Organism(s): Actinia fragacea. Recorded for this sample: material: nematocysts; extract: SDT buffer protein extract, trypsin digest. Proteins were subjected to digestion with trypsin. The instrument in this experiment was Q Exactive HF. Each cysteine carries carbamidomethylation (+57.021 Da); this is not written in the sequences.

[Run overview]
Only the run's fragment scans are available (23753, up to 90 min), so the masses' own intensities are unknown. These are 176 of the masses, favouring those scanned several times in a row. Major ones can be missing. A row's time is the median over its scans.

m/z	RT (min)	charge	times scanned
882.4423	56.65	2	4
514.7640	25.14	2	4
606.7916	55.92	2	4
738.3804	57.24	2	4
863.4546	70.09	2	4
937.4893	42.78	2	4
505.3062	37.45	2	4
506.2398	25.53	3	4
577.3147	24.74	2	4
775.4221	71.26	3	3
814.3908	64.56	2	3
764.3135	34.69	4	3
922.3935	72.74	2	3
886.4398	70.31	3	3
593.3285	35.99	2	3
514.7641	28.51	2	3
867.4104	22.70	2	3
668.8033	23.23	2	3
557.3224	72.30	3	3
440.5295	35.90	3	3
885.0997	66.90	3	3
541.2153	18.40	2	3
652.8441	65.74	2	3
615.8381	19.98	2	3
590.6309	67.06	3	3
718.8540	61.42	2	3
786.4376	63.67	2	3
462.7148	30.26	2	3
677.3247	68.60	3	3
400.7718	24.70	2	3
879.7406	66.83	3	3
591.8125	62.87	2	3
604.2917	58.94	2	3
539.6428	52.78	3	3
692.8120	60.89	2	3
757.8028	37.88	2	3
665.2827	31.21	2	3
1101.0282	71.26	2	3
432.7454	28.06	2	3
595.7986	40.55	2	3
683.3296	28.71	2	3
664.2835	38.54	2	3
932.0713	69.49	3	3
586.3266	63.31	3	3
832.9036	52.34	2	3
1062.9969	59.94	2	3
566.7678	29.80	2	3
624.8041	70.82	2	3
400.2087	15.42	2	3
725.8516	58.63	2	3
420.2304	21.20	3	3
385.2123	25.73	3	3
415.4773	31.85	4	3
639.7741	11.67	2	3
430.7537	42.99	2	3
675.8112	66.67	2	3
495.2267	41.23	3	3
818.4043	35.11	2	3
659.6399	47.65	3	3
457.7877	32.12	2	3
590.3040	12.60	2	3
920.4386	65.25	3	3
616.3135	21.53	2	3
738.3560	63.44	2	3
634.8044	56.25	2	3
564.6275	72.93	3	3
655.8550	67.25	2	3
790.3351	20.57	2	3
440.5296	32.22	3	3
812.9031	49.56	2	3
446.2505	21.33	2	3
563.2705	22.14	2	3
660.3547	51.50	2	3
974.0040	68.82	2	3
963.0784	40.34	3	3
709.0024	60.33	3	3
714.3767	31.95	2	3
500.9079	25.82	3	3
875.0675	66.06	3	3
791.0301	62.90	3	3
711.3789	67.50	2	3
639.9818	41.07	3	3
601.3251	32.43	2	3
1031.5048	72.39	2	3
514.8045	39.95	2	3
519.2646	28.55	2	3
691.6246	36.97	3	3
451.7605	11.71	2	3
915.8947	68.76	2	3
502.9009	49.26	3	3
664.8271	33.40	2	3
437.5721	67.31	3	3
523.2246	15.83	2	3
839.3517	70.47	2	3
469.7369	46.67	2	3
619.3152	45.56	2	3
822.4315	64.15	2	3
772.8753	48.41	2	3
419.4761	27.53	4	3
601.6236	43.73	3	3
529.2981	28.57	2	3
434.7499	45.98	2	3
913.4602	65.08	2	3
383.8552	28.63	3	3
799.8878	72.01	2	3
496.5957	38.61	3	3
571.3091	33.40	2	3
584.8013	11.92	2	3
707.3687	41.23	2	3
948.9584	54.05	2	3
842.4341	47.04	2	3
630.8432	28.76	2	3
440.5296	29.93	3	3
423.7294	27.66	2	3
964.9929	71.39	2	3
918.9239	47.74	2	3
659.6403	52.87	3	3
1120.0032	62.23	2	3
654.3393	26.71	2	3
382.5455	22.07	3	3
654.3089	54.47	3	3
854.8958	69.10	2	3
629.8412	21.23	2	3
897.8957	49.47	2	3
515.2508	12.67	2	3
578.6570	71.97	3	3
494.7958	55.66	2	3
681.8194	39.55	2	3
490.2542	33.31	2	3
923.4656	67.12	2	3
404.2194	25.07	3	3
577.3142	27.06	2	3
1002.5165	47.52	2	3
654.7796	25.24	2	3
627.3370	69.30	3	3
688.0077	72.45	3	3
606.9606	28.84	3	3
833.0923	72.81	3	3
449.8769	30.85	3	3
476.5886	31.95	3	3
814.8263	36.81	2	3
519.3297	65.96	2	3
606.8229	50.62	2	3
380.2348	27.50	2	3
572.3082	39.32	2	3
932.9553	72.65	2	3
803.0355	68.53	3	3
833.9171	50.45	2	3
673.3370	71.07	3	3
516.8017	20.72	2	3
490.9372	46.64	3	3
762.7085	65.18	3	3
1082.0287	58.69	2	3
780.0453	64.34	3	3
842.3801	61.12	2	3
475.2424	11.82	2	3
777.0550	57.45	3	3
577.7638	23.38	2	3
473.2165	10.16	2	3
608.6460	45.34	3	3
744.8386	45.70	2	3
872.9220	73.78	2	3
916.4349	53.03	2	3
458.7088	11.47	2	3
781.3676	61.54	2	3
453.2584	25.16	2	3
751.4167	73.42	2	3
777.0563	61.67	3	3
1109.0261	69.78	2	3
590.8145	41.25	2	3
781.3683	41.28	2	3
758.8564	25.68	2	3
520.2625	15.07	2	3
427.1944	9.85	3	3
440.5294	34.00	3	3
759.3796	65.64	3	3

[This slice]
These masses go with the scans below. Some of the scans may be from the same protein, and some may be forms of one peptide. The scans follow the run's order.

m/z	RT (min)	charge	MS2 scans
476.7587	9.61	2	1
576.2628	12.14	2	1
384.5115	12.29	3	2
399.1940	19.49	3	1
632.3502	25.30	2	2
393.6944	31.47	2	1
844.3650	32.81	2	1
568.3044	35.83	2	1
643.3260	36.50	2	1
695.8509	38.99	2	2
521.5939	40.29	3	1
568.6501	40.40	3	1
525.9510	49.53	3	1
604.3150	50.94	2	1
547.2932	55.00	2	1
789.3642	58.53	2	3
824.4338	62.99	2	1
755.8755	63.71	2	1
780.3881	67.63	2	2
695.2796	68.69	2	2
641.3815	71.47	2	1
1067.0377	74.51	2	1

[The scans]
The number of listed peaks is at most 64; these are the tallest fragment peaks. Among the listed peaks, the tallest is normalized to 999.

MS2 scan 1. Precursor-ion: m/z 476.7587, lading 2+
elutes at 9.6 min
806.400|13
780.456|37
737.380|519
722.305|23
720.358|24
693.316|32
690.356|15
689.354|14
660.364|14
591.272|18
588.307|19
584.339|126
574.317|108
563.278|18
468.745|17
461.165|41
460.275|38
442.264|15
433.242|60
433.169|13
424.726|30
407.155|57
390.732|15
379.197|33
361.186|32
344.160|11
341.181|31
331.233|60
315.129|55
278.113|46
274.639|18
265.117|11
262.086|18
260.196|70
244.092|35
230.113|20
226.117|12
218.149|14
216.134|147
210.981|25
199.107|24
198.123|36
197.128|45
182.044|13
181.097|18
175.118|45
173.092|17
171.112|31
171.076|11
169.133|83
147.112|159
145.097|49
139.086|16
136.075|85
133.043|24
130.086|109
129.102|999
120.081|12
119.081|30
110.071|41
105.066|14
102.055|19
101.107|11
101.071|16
Interpretation: SKYNEALK
Probability: 0.99
From: Uncharacterized protein LOC116290938 (LOC116290938, A0A6P8HMQ5, Actinia tenebrosa)
Peak assignments:
- 147.11: y1
- 260.20: y2
- 331.23: y3
- 460.28: y4
- 574.32: y5
- 737.38: y6
- 433.24: y7^2
- 216.13: b2
- 379.20: b3
- 693.32: b6
- 806.40: b7
- 129.10: y1-H2O
- 130.09: y1-NH3
- 442.26: y4-H2O
- 720.36: y6-NH3
- 424.73: y7-NH3^2
- 198.12: b2-H2O
- 199.11: b2-NH3
- 361.19: b3-H2O
- 244.09: internal NE
- 278.11: internal YN
- 315.13: internal NEA
- 407.16: internal YNE
- 101.11: imm(K)
- 102.06: imm(E)
- 136.08: imm(Y)

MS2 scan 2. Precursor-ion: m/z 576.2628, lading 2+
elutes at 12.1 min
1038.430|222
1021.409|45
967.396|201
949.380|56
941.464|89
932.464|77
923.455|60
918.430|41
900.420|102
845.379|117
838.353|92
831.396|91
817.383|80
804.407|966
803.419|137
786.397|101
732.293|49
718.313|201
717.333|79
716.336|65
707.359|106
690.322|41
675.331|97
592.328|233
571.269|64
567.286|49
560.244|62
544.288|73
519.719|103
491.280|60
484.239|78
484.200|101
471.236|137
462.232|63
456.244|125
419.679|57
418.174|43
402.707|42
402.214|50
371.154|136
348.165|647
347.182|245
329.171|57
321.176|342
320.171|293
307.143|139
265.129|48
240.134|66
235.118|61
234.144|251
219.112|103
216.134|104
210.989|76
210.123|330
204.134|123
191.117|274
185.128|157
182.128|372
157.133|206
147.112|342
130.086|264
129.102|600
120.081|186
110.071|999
Interpretation: LAEMRDECK
Probability: 0.99
From: Uncharacterized protein LOC116290938 (LOC116290938, A0A6P8HMQ5, Actinia tenebrosa)
Peak assignments:
- 147.11: y1
- 307.14: y2
- 838.35: y6
- 419.68: y6^2
- 967.40: y7
- 484.20: y7^2
- 1038.43: y8
- 519.72: y8^2
- 185.13: b2
- 716.34: b6
- 845.38: b7
- 129.10: y1-H2O
- 130.09: y1-NH3
- 418.17: y3-H2O
- 949.38: y7-H2O
- 1021.41: y8-NH3
- 157.13: a2
- 817.38: a7

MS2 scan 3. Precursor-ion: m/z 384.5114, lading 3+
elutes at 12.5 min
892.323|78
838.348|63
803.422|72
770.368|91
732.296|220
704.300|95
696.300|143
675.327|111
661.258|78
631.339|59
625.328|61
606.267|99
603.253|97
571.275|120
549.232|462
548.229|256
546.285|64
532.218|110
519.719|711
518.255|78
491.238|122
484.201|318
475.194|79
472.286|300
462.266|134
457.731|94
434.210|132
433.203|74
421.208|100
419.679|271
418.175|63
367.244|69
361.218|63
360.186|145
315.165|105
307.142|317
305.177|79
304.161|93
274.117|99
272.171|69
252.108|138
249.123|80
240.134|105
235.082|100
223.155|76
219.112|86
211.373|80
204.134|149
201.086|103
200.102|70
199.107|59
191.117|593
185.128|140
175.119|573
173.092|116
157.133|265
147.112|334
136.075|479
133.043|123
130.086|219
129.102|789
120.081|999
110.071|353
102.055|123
Same neutral mass as scan 2, at another charge and at about the same time. Recurring here: that scan's b2, y1, y2, y6, y6^2, y7^2 and y8^2.
Interpretation: LAEMRDECK
Probability: 0.99
From: Uncharacterized protein LOC116290938 (LOC116290938, A0A6P8HMQ5, Actinia tenebrosa)
Peak assignments:
- 147.11: y1
- 307.14: y2
- 838.35: y6
- 419.68: y6^2
- 484.20: y7^2
- 519.72: y8^2
- 185.13: b2
- 129.10: y1-H2O
- 130.09: y1-NH3
- 418.18: y3-H2O
- 475.19: y7-H2O^2
- 157.13: a2
- 532.22: internal EMRD
- 102.06: imm(E)
- 133.04: imm(C(cam))

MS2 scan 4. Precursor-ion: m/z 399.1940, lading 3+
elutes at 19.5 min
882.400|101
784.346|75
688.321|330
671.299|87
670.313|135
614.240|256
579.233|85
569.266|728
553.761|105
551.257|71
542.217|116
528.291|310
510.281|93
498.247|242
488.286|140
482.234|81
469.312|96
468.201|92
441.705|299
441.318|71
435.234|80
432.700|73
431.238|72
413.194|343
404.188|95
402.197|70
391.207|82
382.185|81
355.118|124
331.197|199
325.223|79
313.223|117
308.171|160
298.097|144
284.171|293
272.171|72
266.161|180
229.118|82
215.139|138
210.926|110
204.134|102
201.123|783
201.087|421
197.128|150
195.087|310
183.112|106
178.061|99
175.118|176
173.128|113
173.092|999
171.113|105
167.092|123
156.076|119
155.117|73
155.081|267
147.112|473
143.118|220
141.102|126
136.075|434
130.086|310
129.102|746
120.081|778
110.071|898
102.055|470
Interpretation: AELGHCPFHK
Probability: 0.99
From: Uncharacterized protein LOC116290938 (LOC116290938, A0A6P8HMQ5, Actinia tenebrosa)
Peak assignments:
- 147.11: y1
- 284.17: y2
- 431.24: y3
- 528.29: y4
- 688.32: y5
- 413.19: y6^2
- 882.40: y7
- 441.71: y7^2
- 498.25: y8^2
- 201.09: b2
- 129.10: y1-H2O
- 130.09: y1-NH3
- 266.16: y2-H2O
- 510.28: y4-H2O
- 671.30: y5-NH3
- 553.76: y9-H2O^2
- 173.09: a2
- 143.12: internal LG-CO
- 167.09: internal GH-CO
- 171.11: internal LG
- 195.09: internal GH
- 298.10: internal HC
- 308.17: internal LGH
- 355.12: internal GHC
- 382.19: internal PFH
- 468.20: internal LGHC
- 542.22: internal HCPF
- 102.06: imm(E)
- 110.07: imm(H)
- 120.08: imm(F)

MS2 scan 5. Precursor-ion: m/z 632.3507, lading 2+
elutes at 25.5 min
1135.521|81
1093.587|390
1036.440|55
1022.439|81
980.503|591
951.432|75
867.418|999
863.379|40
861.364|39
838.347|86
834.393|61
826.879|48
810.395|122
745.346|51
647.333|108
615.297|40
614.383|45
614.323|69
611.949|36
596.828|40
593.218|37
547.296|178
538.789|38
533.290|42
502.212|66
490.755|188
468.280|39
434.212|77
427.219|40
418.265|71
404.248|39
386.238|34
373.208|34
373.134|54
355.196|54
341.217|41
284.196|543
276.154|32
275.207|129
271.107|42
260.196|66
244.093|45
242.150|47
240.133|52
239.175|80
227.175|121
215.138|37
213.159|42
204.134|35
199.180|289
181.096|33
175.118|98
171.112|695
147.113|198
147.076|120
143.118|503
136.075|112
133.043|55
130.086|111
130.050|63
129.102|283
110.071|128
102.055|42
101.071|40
Interpretation: AVLLGYNEEKK
Probability: 0.99
From: Uncharacterized protein LOC116290938 (LOC116290938, A0A6P8HMQ5, Actinia tenebrosa)
Peak assignments:
- 147.11: y1
- 275.21: y2
- 404.25: y3
- 533.29: y4
- 647.33: y5
- 810.40: y6
- 867.42: y7
- 434.21: y7^2
- 980.50: y8
- 490.76: y8^2
- 1093.59: y9
- 547.30: y9^2
- 596.83: y10^2
- 171.11: b2
- 284.20: b3
- 129.10: y1-H2O
- 130.09: y1-NH3
- 386.24: y3-H2O
- 143.12: a2
- 199.18: internal LL-CO
- 213.16: internal VL
- 227.18: internal LL
- 244.09: internal NE
- 373.13: internal NEE
- 102.06: imm(E)
- 136.08: imm(Y)

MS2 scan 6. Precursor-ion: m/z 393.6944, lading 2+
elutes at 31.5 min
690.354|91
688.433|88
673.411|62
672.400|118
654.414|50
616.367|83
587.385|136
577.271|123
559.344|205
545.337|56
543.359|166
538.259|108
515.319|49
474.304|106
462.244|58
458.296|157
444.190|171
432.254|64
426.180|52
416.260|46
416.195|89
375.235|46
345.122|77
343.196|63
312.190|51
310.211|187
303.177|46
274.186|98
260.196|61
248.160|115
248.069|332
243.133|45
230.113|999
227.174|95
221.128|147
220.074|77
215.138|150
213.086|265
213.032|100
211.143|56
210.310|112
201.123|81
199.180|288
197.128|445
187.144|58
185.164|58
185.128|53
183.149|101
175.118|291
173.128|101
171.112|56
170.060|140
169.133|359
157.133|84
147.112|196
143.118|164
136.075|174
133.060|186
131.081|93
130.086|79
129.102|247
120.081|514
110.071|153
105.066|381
Interpretation: SCPVLPN
Probability: 0.95
From: Uncharacterized protein LOC116290938 (LOC116290938, A0A6P8HMQ5, Actinia tenebrosa)
Peak assignments:
- 133.06: y1
- 230.11: y2
- 343.20: y3
- 248.07: b2
- 345.12: b3
- 444.19: b4
- 213.09: y2-NH3
- 426.18: b4-H2O
- 220.07: a2
- 416.20: a4
- 310.21: internal PVL

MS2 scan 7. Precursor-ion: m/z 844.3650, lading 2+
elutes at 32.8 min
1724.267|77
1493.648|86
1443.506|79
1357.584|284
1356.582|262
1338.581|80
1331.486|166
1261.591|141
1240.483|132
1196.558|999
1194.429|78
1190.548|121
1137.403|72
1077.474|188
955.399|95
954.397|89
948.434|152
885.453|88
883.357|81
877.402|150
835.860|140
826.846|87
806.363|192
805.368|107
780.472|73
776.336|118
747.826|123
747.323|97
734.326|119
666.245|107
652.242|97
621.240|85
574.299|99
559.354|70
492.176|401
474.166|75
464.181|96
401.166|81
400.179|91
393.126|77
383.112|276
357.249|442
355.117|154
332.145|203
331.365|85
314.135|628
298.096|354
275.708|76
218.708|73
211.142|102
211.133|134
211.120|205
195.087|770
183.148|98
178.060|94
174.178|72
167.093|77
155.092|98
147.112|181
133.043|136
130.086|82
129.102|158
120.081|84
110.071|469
Interpretation: HGHCPFFACGCPLK
Probability: 0.99
From: Uncharacterized protein LOC116290938 (LOC116290938, A0A6P8HMQ5, Actinia tenebrosa)
Peak assignments:
- 147.11: y1
- 357.25: y3
- 574.30: y5
- 734.33: y6
- 805.37: y7
- 1196.56: y10
- 1356.58: y11
- 1493.65: y12
- 747.32: y12^2
- 195.09: b2
- 332.15: b3
- 492.18: b4
- 883.36: b7
- 954.40: b8
- 1331.49: b11
- 666.25: b11^2
- 129.10: y1-H2O
- 130.09: y1-NH3
- 314.14: b3-H2O
- 474.17: b4-H2O
- 167.09: a2
- 464.18: a4
- 835.86: parent-NH3^2
- 183.15: internal PL-CO
- 211.14: internal PL
- 298.10: internal HC
- 355.12: internal GHC
- 110.07: imm(H)
- 120.08: imm(F)
- 133.04: imm(C(cam))
- 747.83: y12^2 13C
- 955.40: b8 13C
- 1357.58: y11 13C
Probably co-isolated: VAEQALEAAATDNSGNK [z=2] - y8 806.36, y9 877.40, y10 948.43, y11 1077.47, y13 1261.59

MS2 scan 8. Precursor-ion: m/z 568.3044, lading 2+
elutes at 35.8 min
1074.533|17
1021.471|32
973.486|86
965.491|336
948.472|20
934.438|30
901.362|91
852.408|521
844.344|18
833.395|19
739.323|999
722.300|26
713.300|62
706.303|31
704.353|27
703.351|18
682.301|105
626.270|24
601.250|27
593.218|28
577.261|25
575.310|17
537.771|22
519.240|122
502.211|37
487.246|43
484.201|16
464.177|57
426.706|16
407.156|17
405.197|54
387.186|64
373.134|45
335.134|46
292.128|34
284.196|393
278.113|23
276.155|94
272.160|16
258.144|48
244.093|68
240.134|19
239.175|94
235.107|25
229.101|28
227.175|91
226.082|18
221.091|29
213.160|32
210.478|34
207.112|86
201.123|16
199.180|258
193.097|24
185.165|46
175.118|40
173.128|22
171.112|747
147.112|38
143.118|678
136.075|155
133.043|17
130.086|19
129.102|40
Against scan 5, the neutral mass is about 128.09 Da lighter. Shared peaks include scan 5's b2, b3 and y1. Moved by the same mass: that scan's y3 to 276.16 (y2 here), y4 to 405.20 (y3 here), y5 to 519.24 (y4 here), y6 to 682.30 (y5 here), y7 to 739.32 (y6 here).
Interpretation: AVLLGYNEEK
Probability: 0.99
From: Uncharacterized protein LOC116290938 (LOC116290938, A0A6P8HMQ5, Actinia tenebrosa)
Peak assignments:
- 147.11: y1
- 276.16: y2
- 405.20: y3
- 519.24: y4
- 682.30: y5
- 739.32: y6
- 852.41: y7
- 426.71: y7^2
- 965.49: y8
- 171.11: b2
- 284.20: b3
- 129.10: y1-H2O
- 130.09: y1-NH3
- 258.14: y2-H2O
- 387.19: y3-H2O
- 502.21: y4-NH3
- 722.30: y6-NH3
- 948.47: y8-NH3
- 143.12: a2
- 185.17: internal VL-CO
- 193.10: internal GY-CO
- 199.18: internal LL-CO
- 213.16: internal VL
- 221.09: internal GY
- 226.08: internal NE-H2O
- 227.18: internal LL
- 244.09: internal NE
- 278.11: internal YN
- 335.13: internal GYN
- 373.13: internal NEE
- 407.16: internal YNE
- 464.18: internal GYNE
- 136.08: imm(Y)

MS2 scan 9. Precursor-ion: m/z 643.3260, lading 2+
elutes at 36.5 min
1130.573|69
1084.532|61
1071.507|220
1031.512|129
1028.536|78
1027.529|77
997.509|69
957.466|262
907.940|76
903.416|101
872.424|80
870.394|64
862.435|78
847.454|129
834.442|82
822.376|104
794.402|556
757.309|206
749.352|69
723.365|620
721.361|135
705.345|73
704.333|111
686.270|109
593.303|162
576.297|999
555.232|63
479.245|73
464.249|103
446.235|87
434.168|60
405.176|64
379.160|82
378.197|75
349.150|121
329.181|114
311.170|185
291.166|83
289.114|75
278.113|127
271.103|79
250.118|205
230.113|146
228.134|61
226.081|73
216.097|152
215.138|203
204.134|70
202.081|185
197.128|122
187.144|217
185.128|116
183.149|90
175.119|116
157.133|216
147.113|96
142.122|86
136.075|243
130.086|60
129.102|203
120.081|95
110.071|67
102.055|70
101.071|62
Interpretation: LTNYAFPTSSGK
Probability: 0.99
From: phosphatidylinositol-3,5-bisphosphate 3-phosphatase (LOC116307419, A0A6P8J1X9, Actinia tenebrosa)
Peak assignments:
- 147.11: y1
- 204.13: y2
- 291.17: y3
- 378.20: y4
- 479.25: y5
- 576.30: y6
- 723.37: y7
- 794.40: y8
- 957.47: y9
- 1071.51: y10
- 215.14: b2
- 329.18: b3
- 129.10: y1-H2O
- 130.09: y1-NH3
- 197.13: b2-H2O
- 311.17: b3-H2O
- 187.14: a2
- 216.10: internal TN
- 250.12: internal NY-CO
- 278.11: internal NY
- 349.15: internal NYA
- 379.16: internal TNY
- 120.08: imm(F)
- 136.08: imm(Y)

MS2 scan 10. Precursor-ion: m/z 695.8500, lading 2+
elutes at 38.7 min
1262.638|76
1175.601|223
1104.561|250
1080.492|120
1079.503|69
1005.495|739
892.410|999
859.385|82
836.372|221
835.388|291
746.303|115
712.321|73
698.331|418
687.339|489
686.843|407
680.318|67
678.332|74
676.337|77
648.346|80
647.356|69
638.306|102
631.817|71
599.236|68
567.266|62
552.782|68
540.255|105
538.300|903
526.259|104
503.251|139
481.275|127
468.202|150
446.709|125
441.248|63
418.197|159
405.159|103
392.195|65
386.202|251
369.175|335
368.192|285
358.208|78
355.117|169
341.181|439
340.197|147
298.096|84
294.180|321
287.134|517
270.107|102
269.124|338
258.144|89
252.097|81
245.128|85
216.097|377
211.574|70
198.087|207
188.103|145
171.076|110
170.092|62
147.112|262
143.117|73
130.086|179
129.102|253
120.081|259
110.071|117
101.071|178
Interpretation: QSAVIGHCPFFK
Probability: 0.99
From: Uncharacterized protein LOC116290938 (LOC116290938, A0A6P8HMQ5, Actinia tenebrosa)
Peak assignments:
- 147.11: y1
- 294.18: y2
- 441.25: y3
- 538.30: y4
- 698.33: y5
- 835.39: y6
- 418.20: y6^2
- 892.41: y7
- 446.71: y7^2
- 1005.50: y8
- 503.25: y8^2
- 1104.56: y9
- 552.78: y9^2
- 1175.60: y10
- 1262.64: y11
- 631.82: y11^2
- 216.10: b2
- 287.13: b3
- 386.20: b4
- 129.10: y1-H2O
- 130.09: y1-NH3
- 198.09: b2-H2O
- 269.12: b3-H2O
- 270.11: b3-NH3
- 368.19: b4-H2O
- 369.18: b4-NH3
- 481.28: b5-H2O
- 676.34: b7-NH3
- 836.37: b8-NH3
- 1079.50: b10-H2O
- 1080.49: b10-NH3
- 540.26: b10-H2O^2
- 101.07: a1
- 188.10: a2
- 358.21: a4
- 686.84: parent-H2O^2
- 687.34: parent-NH3^2
- 245.13: internal PF
- 258.14: internal SAV
- 298.10: internal HC
- 355.12: internal GHC
- 392.20: internal PFF
- 405.16: internal CPF
- 468.20: internal IGHC
- 110.07: imm(H)
- 120.08: imm(F)

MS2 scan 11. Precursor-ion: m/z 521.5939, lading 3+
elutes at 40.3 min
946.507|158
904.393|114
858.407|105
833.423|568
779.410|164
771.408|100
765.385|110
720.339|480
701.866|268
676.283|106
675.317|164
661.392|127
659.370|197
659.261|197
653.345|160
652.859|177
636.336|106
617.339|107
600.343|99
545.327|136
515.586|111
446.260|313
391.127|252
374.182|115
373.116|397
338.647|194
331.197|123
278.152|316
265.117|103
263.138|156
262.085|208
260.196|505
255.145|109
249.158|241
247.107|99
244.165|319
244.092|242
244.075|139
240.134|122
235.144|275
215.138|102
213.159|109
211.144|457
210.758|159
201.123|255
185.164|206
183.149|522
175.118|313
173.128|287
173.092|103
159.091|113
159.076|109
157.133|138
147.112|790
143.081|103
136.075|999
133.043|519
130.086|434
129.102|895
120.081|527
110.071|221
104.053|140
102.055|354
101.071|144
Interpretation: CPFRDVENVGELK
Probability: 0.99
From: Uncharacterized protein LOC116290938 (LOC116290938, A0A6P8HMQ5, Actinia tenebrosa)
Peak assignments:
- 147.11: y1
- 260.20: y2
- 446.26: y4
- 545.33: y5
- 659.37: y6
- 653.35: y11^2
- 701.87: y12^2
- 676.28: b5
- 338.65: b5^2
- 904.39: b7
- 129.10: y1-H2O
- 130.09: y1-NH3
- 659.26: b5-NH3
- 133.04: a1
- 515.59: parent-H2O^3
- 102.06: imm(E)
- 120.08: imm(F)

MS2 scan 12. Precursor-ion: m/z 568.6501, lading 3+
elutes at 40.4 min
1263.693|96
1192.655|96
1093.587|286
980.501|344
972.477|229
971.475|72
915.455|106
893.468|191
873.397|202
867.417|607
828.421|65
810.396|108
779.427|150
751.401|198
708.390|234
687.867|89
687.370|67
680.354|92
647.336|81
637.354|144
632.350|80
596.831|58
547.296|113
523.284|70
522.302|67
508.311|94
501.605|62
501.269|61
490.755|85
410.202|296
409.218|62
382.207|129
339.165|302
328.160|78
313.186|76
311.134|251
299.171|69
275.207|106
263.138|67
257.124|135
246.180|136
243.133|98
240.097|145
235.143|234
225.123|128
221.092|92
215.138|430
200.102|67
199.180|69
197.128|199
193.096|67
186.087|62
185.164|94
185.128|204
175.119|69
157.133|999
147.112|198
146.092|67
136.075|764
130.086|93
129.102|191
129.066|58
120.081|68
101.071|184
Compared with scan 5, this peptide measures about 440.24 Da heavier. Shared peaks include scan 5's y5, y6, y7, y8, y8^2, y9, y9^2 and y10^2.
Interpretation: AIQQAVLLGYNEEKK
Probability: 0.99
From: Uncharacterized protein LOC116290938 (LOC116290938, A0A6P8HMQ5, Actinia tenebrosa)
Peak assignments:
- 147.11: y1
- 275.21: y2
- 647.34: y5
- 810.40: y6
- 867.42: y7
- 980.50: y8
- 490.76: y8^2
- 1093.59: y9
- 547.30: y9^2
- 1192.66: y10
- 596.83: y10^2
- 1263.69: y11
- 632.35: y11^2
- 185.13: b2
- 313.19: b3
- 129.10: y1-H2O
- 130.09: y1-NH3
- 687.37: y12-H2O^2
- 687.87: y12-NH3^2
- 751.40: y13-H2O^2
- 157.13: a2
- 193.10: internal GY-CO
- 200.10: internal QA
- 221.09: internal GY
- 257.12: internal QQ
- 299.17: internal QAV
- 328.16: internal QQA
- 101.07: imm(Q)
- 136.08: imm(Y)

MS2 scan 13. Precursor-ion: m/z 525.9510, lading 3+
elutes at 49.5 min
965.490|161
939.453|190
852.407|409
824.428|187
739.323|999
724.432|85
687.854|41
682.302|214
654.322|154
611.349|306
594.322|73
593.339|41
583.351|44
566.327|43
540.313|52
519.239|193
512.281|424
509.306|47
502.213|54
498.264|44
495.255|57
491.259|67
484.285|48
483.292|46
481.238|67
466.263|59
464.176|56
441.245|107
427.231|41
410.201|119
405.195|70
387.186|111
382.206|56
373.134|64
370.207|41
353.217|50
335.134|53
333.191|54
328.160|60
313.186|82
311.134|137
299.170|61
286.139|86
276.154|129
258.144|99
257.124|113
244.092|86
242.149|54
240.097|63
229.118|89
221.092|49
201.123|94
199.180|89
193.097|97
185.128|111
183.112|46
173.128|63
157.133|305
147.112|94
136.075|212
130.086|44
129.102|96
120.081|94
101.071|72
Relative to scan 12, this peptide measures about 128.10 Da lighter. Shared peaks include scan 12's b2, b3 and y1. Moved by the same mass: that scan's y5 to 519.24 (y4 here), y6 to 682.30 (y5 here), y7 to 739.32 (y6 here), y8 to 852.41 (y7 here), y9 to 965.49 (y8 here).
Interpretation: AIQQAVLLGYNEEK
Probability: 0.99
From: Uncharacterized protein LOC116290938 (LOC116290938, A0A6P8HMQ5, Actinia tenebrosa)
Peak assignments:
- 147.11: y1
- 276.15: y2
- 405.20: y3
- 519.24: y4
- 682.30: y5
- 739.32: y6
- 852.41: y7
- 965.49: y8
- 185.13: b2
- 313.19: b3
- 441.25: b4
- 512.28: b5
- 611.35: b6
- 724.43: b7
- 129.10: y1-H2O
- 130.09: y1-NH3
- 258.14: y2-H2O
- 387.19: y3-H2O
- 502.21: y4-NH3
- 495.26: b5-NH3
- 593.34: b6-H2O
- 594.32: b6-NH3
- 157.13: a2
- 484.29: a5
- 583.35: a6
- 193.10: internal GY-CO
- 221.09: internal GY
- 242.15: internal IQ
- 244.09: internal NE
- 257.12: internal QQ
- 299.17: internal QAV
- 328.16: internal QQA
- 335.13: internal GYN
- 370.21: internal IQQ
- 373.13: internal NEE
- 427.23: internal QQAV
- 464.18: internal GYNE
- 101.07: imm(Q)
- 136.08: imm(Y)

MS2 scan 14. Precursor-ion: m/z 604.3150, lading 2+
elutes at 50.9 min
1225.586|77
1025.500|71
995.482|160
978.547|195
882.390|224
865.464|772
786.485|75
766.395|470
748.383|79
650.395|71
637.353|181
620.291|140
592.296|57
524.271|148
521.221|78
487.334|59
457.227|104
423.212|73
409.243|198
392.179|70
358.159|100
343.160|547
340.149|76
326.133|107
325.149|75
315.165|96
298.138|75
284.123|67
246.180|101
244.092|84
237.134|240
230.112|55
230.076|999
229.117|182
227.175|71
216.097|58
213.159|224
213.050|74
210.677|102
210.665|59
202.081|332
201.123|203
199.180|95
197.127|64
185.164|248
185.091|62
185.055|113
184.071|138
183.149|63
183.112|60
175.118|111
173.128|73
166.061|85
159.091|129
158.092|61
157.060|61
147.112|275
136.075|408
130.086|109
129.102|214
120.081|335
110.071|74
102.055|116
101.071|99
Interpretation: NDIVELDYVK
Probability: 0.99
From: a variant or close relative of Uncharacterized protein LOC116290938 (LOC116290938, A0A6P8HMQ5, Actinia tenebrosa)
Peak assignments:
- 147.11: y1
- 246.18: y2
- 409.24: y3
- 524.27: y4
- 637.35: y5
- 766.40: y6
- 865.46: y7
- 978.55: y8
- 230.08: b2
- 343.16: b3
- 129.10: y1-H2O
- 130.09: y1-NH3
- 748.38: y6-H2O
- 213.05: b2-NH3
- 325.15: b3-H2O
- 326.13: b3-NH3
- 202.08: a2
- 315.17: a3
- 185.16: internal IV-CO
- 201.12: internal DI-CO
- 213.16: internal IV
- 229.12: internal DI
- 340.15: internal ELD-H2O
- 358.16: internal ELD
- 392.18: internal LDY
- 457.23: internal DIVE
- 521.22: internal ELDY
- 102.06: imm(E)
- 136.08: imm(Y)

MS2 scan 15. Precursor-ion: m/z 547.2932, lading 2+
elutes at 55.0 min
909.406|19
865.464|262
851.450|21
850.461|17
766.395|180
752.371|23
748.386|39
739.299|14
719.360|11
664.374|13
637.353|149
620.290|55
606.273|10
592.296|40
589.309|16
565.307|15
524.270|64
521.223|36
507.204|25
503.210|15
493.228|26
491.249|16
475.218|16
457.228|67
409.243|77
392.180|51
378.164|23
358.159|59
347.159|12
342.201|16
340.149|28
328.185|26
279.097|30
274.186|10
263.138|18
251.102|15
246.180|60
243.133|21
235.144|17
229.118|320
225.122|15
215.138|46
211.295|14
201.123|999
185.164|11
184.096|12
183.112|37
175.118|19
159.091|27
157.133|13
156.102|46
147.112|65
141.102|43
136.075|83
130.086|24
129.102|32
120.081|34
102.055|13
Against scan 14, the neutral mass is about 114.04 Da lighter. Recurring here: that scan's y1, y2, y3, y4, y5, y6 and y7. Moved by the same mass: scan 14's b3 to 229.12 (b2 here).
Interpretation: DIVELDYVK
Probability: 0.99
From: a variant or close relative of Uncharacterized protein LOC116290938 (LOC116290938, A0A6P8HMQ5, Actinia tenebrosa)
Peak assignments:
- 147.11: y1
- 246.18: y2
- 409.24: y3
- 524.27: y4
- 637.35: y5
- 766.40: y6
- 865.46: y7
- 229.12: b2
- 328.19: b3
- 457.23: b4
- 129.10: y1-H2O
- 130.09: y1-NH3
- 748.39: y6-H2O
- 201.12: a2
- 215.14: internal EL-CO
- 225.12: internal EL-H2O
- 235.14: internal YV-CO
- 243.13: internal EL
- 251.10: internal DY-CO
- 263.14: internal YV
- 279.10: internal DY
- 340.15: internal ELD-H2O
- 342.20: internal IVE
- 358.16: internal ELD
- 378.16: internal DYV
- 392.18: internal LDY
- 491.25: internal LDYV
- 521.22: internal ELDY
- 102.06: imm(E)
- 136.08: imm(Y)

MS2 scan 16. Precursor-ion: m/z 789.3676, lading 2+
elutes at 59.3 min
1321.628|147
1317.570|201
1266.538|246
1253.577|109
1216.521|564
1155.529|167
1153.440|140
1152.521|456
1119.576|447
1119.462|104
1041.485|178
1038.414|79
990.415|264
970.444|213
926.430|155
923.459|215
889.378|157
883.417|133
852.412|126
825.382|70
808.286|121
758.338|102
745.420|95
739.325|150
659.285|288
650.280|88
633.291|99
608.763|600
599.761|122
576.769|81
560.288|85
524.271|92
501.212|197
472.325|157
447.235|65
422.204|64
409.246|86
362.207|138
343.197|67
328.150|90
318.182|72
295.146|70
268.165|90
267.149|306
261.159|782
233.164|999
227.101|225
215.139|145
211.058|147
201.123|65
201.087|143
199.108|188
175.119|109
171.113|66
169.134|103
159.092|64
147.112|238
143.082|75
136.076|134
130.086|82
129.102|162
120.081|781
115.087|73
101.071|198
Interpretation: FITPETMSM[+15.9949]DYVK
Probability: 0.95
From: Uncharacterized protein LOC116290938 (LOC116290938, A0A6P8HMQ5, Actinia tenebrosa)
Peak assignments:
- 147.11: y1
- 409.25: y3
- 524.27: y4
- 758.34: y6
- 889.38: y7
- 1119.46: y9
- 1216.52: y10
- 608.76: y10^2
- 1317.57: y11
- 659.29: y11^2
- 261.16: b2
- 362.21: b3
- 129.10: y1-H2O
- 130.09: y1-NH3
- 825.38: y7-CH4SO
- 926.43: y8-CH4SO
- 1152.52: y10-CH4SO
- 576.77: y10-CH4SO^2
- 599.76: y10-H2O^2
- 1253.58: y11-CH4SO
- 650.28: y11-H2O^2
- 233.16: a2
- 171.11: internal TP-CO
- 199.11: internal TP
- 215.14: internal IT
- 227.10: internal PE
- 328.15: internal TPE
- 120.08: imm(F)
- 136.08: imm(Y)

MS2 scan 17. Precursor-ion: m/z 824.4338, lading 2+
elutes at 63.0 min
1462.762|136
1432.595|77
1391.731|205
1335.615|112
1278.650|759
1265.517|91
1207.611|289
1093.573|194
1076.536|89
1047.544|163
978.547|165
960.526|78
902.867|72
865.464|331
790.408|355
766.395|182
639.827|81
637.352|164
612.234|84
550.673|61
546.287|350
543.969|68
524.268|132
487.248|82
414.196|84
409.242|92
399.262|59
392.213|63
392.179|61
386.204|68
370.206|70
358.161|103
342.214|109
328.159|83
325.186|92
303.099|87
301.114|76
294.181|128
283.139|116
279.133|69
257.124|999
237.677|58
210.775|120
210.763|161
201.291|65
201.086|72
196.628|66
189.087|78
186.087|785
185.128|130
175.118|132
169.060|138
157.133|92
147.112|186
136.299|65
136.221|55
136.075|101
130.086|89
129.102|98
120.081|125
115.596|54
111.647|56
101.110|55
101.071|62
Against scan 14, the neutral mass is about 440.24 Da heavier. Recurring here: that scan's y1, y3, y4, y5, y6, y7 and y8.
Interpretation: GQAIANDIVELDYVK
Probability: 0.99
From: a variant or close relative of Uncharacterized protein LOC116290938 (LOC116290938, A0A6P8HMQ5, Actinia tenebrosa)
Peak assignments:
- 147.11: y1
- 409.24: y3
- 524.27: y4
- 637.35: y5
- 766.40: y6
- 865.46: y7
- 978.55: y8
- 1093.57: y9
- 1207.61: y10
- 1278.65: y11
- 639.83: y11^2
- 1391.73: y12
- 1462.76: y13
- 186.09: b2
- 257.12: b3
- 370.21: b4
- 129.10: y1-H2O
- 130.09: y1-NH3
- 392.21: y3-NH3
- 960.53: y8-H2O
- 1076.54: y9-NH3
- 169.06: b2-NH3
- 342.21: a4
- 157.13: internal AI-CO
- 185.13: internal AI
- 301.11: internal AND
- 358.16: internal ELD
- 392.18: internal LDY
- 414.20: internal IAND
- 101.07: imm(Q)
- 136.08: imm(Y)

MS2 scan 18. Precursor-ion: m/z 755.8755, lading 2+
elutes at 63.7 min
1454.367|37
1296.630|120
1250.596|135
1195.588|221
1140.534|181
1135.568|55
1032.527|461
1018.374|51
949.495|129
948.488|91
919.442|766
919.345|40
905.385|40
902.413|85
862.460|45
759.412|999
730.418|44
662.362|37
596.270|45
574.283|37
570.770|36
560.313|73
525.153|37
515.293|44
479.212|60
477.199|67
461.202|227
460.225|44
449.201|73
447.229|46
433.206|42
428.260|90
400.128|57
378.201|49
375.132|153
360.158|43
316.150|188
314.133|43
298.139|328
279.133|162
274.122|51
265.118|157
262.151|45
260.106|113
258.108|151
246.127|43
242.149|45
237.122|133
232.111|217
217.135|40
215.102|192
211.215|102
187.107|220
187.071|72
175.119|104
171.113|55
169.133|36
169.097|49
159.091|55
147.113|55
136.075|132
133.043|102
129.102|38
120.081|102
Interpretation: DVTYLCPFSGPVR
Probability: 0.99
From: phosphatidylinositol-3,5-bisphosphate 3-phosphatase (LOC116307419, A0A6P8J1X9, Actinia tenebrosa)
Peak assignments:
- 175.12: y1
- 428.26: y4
- 515.29: y5
- 662.36: y6
- 759.41: y7
- 919.44: y8
- 460.23: y8^2
- 1032.53: y9
- 1195.59: y10
- 1296.63: y11
- 215.10: b2
- 316.15: b3
- 479.21: b4
- 902.41: y8-NH3
- 298.14: b3-H2O
- 461.20: b4-H2O
- 574.28: b5-H2O
- 187.11: a2
- 237.12: internal TY-CO
- 246.13: internal LC-CO
- 265.12: internal TY
- 274.12: internal LC
- 378.20: internal TYL
- 120.08: imm(F)
- 133.04: imm(C(cam))
- 136.08: imm(Y)

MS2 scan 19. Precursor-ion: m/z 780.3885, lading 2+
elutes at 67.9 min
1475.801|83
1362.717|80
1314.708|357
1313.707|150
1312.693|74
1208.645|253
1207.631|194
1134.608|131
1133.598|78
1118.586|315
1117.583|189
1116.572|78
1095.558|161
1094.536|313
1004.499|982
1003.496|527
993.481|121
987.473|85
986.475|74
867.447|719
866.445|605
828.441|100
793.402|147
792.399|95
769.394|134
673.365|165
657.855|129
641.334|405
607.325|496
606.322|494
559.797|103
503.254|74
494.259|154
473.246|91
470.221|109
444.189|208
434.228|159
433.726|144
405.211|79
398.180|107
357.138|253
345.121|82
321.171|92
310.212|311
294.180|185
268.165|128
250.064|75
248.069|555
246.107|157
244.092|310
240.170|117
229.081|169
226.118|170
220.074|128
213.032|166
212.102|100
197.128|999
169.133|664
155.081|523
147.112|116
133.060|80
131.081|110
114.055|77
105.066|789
Against scan 6, the neutral mass is about 773.39 Da heavier. The peaks in common include that scan's b2, b3 and b4. Shifted by that mass: that scan's y2 to 1003.50 (y8 here), y3 to 1116.57 (y9 here).
Interpretation: SCPVLPNWPFNTK
Probability: 0.99
From: Uncharacterized protein LOC116290938 (LOC116290938, A0A6P8HMQ5, Actinia tenebrosa)
Peak assignments:
- 147.11: y1
- 606.32: y5
- 792.40: y6
- 1003.50: y8
- 1116.57: y9
- 1312.69: y11
- 248.07: b2
- 345.12: b3
- 444.19: b4
- 986.48: y8-NH3
- 220.07: a2
- 987.47: y8-NH3 13C

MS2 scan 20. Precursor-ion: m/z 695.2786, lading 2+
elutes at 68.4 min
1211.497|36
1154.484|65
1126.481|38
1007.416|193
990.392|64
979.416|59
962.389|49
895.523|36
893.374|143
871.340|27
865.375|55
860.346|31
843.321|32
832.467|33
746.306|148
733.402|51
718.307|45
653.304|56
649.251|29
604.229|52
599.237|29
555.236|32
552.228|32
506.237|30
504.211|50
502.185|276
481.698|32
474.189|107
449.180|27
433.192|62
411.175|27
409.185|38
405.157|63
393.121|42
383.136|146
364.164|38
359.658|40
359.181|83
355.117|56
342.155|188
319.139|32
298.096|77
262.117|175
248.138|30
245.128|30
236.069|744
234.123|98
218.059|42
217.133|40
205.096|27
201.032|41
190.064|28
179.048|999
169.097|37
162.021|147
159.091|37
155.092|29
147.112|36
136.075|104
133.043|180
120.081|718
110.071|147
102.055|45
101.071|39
Interpretation: FGHCPFFNFGC
Probability: 0.99
From: Uncharacterized protein LOC116290938 (LOC116290938, A0A6P8HMQ5, Actinia tenebrosa)
Peak assignments:
- 179.05: y1
- 236.07: y2
- 383.14: y3
- 205.10: b2
- 342.16: b3
- 502.19: b4
- 599.24: b5
- 746.31: b6
- 893.37: b7
- 1007.42: b8
- 504.21: b8^2
- 1154.48: b9
- 1211.50: b10
- 218.06: y2-H2O
- 871.34: y7-NH3
- 990.39: b8-NH3
- 474.19: a4
- 718.31: a6
- 865.38: a7
- 979.42: a8
- 217.13: internal PF-CO
- 234.12: internal FN-CO
- 245.13: internal PF
- 262.12: internal FN
- 298.10: internal HC
- 319.14: internal NFG
- 355.12: internal GHC
- 405.16: internal CPF
- 409.19: internal FFN
- 506.24: internal PFFN
- 552.23: internal CPFF
- 653.30: internal PFFNF
- 110.07: imm(H)
- 120.08: imm(F)
- 133.04: imm(C(cam))

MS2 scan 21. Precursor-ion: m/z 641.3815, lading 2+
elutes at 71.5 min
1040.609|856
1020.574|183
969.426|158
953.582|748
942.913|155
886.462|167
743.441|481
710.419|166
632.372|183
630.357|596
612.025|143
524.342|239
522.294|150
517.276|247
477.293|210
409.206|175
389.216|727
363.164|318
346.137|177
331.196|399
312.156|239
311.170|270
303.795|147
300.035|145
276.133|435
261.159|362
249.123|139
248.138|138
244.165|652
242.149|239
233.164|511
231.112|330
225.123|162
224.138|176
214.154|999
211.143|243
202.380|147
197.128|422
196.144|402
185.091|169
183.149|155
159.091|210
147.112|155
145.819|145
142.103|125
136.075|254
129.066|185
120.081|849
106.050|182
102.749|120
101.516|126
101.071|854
Interpretation: QISPLILWSPK
Probability: 0.99
From: Proteasome assembly chaperone 1 (LOC116290242, A0A6P8HKH7, Actinia tenebrosa)
Peak assignments:
- 147.11: y1
- 244.17: y2
- 331.20: y3
- 517.28: y4
- 630.36: y5
- 743.44: y6
- 953.58: y8
- 477.29: y8^2
- 1040.61: y9
- 242.15: b2
- 224.14: b2-H2O
- 225.12: b2-NH3
- 311.17: b3-H2O
- 312.16: b3-NH3
- 409.21: b4-NH3
- 522.29: b5-NH3
- 1020.57: b9-H2O
- 101.07: a1
- 214.15: a2
- 632.37: parent-H2O^2
- 183.15: internal PL-CO
- 185.09: internal SP
- 211.14: internal PL
- 710.42: internal PLILWS
- 159.09: imm(W)

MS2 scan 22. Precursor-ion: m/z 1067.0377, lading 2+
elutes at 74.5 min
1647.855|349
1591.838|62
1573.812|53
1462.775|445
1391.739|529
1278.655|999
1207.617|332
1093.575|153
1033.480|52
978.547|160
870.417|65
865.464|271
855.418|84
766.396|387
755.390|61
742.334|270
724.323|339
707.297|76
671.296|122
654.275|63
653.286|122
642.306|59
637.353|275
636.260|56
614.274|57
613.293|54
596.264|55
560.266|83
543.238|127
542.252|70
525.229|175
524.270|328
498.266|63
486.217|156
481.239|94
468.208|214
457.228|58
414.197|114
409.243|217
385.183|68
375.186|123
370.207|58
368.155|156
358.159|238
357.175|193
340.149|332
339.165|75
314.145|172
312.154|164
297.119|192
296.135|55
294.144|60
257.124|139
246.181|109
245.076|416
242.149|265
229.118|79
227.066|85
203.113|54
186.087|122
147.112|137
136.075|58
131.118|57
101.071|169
Compared with scan 17, this peptide measures about 485.21 Da heavier. The peaks in common include scan 17's y6, y7, y8, y9, y10, y11, y12 and y13. Shifted by that mass: scan 17's b2 to 671.30 (b6 here), b3 to 742.33 (b7 here), b4 to 855.42 (b8 here).
Interpretation: EDLQGQAIANDIVELDYVK
Probability: 0.99
From: a variant or close relative of Uncharacterized protein LOC116290938 (LOC116290938, A0A6P8HMQ5, Actinia tenebrosa)
Peak assignments:
- 147.11: y1
- 246.18: y2
- 409.24: y3
- 524.27: y4
- 637.35: y5
- 766.40: y6
- 865.46: y7
- 978.55: y8
- 1093.58: y9
- 1207.62: y10
- 1278.66: y11
- 1391.74: y12
- 1462.78: y13
- 1647.86: y15
- 245.08: b2
- 358.16: b3
- 486.22: b4
- 543.24: b5
- 671.30: b6
- 742.33: b7
- 855.42: b8
- 1573.81: y14-NH3
- 227.07: b2-H2O
- 340.15: b3-H2O
- 468.21: b4-H2O
- 525.23: b5-H2O
- 653.29: b6-H2O
- 654.28: b6-NH3
- 724.32: b7-H2O
- 186.09: internal QG
- 229.12: internal DL
- 242.15: internal LQ
- 257.12: internal GQA
- 314.15: internal QGQ
- 357.18: internal DLQ
- 370.21: internal GQAI
- 385.18: internal QGQA
- 414.20: internal DLQG
- 457.23: internal DIVE
- 101.07: imm(Q)
- 136.08: imm(Y)

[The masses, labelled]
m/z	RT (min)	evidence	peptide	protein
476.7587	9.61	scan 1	SKYNEALK	Uncharacterized protein LOC116290938 (A0A6P8HMQ5)
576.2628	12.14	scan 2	LAEMRDECK	Uncharacterized protein LOC116290938 (A0A6P8HMQ5)
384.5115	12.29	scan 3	LAEMRDECK	Uncharacterized protein LOC116290938 (A0A6P8HMQ5)
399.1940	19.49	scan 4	AELGHCPFHK	Uncharacterized protein LOC116290938 (A0A6P8HMQ5)
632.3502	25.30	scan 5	AVLLGYNEEKK	Uncharacterized protein LOC116290938 (A0A6P8HMQ5)
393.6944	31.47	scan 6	SCPVLPN	Uncharacterized protein LOC116290938 (A0A6P8HMQ5)
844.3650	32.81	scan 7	HGHCPFFACGCPLK	Uncharacterized protein LOC116290938 (A0A6P8HMQ5)
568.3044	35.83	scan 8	AVLLGYNEEK	Uncharacterized protein LOC116290938 (A0A6P8HMQ5)
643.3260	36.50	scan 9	LTNYAFPTSSGK	phosphatidylinositol-3,5-bisphosphate 3-phosphatase (A0A6P8J1X9)
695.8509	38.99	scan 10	QSAVIGHCPFFK	Uncharacterized protein LOC116290938 (A0A6P8HMQ5)
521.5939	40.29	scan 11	CPFRDVENVGELK	Uncharacterized protein LOC116290938 (A0A6P8HMQ5)
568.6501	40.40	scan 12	AIQQAVLLGYNEEKK	Uncharacterized protein LOC116290938 (A0A6P8HMQ5)
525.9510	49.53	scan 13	AIQQAVLLGYNEEK	Uncharacterized protein LOC116290938 (A0A6P8HMQ5)
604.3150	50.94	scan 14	NDIVELDYVK	a variant or close relative of Uncharacterized protein LOC116290938 (A0A6P8HMQ5)
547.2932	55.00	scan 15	DIVELDYVK	a variant or close relative of Uncharacterized protein LOC116290938 (A0A6P8HMQ5)
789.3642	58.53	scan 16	FITPETMSM[+15.9949]DYVK	Uncharacterized protein LOC116290938 (A0A6P8HMQ5)
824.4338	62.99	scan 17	GQAIANDIVELDYVK	a variant or close relative of Uncharacterized protein LOC116290938 (A0A6P8HMQ5)
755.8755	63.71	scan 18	DVTYLCPFSGPVR	phosphatidylinositol-3,5-bisphosphate 3-phosphatase (A0A6P8J1X9)
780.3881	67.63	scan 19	SCPVLPNWPFNTK	Uncharacterized protein LOC116290938 (A0A6P8HMQ5)
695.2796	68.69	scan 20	FGHCPFFNFGC	Uncharacterized protein LOC116290938 (A0A6P8HMQ5)
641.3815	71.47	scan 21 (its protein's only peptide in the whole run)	QISPLILWSPK	Proteasome assembly chaperone 1 (A0A6P8HKH7) (rests on one peptide)
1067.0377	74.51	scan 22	EDLQGQAIANDIVELDYVK	a variant or close relative of Uncharacterized protein LOC116290938 (A0A6P8HMQ5)

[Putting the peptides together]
- Scans 1, 2, 3, 4, 5, 6, 7, 8, 10, 11, 12, 13, 14, 15, 16, 17, 19, 20 and 22: 18 peptides of Uncharacterized protein LOC116290938 (LOC116290938, A0A6P8HMQ5, Actinia tenebrosa) or of its close relatives.
- Scans 9 and 18: 2 peptides of phosphatidylinositol-3,5-bisphosphate 3-phosphatase (LOC116307419, A0A6P8J1X9, Actinia tenebrosa). These scans cover residues 49-61 and 137-148 of its 609 residues.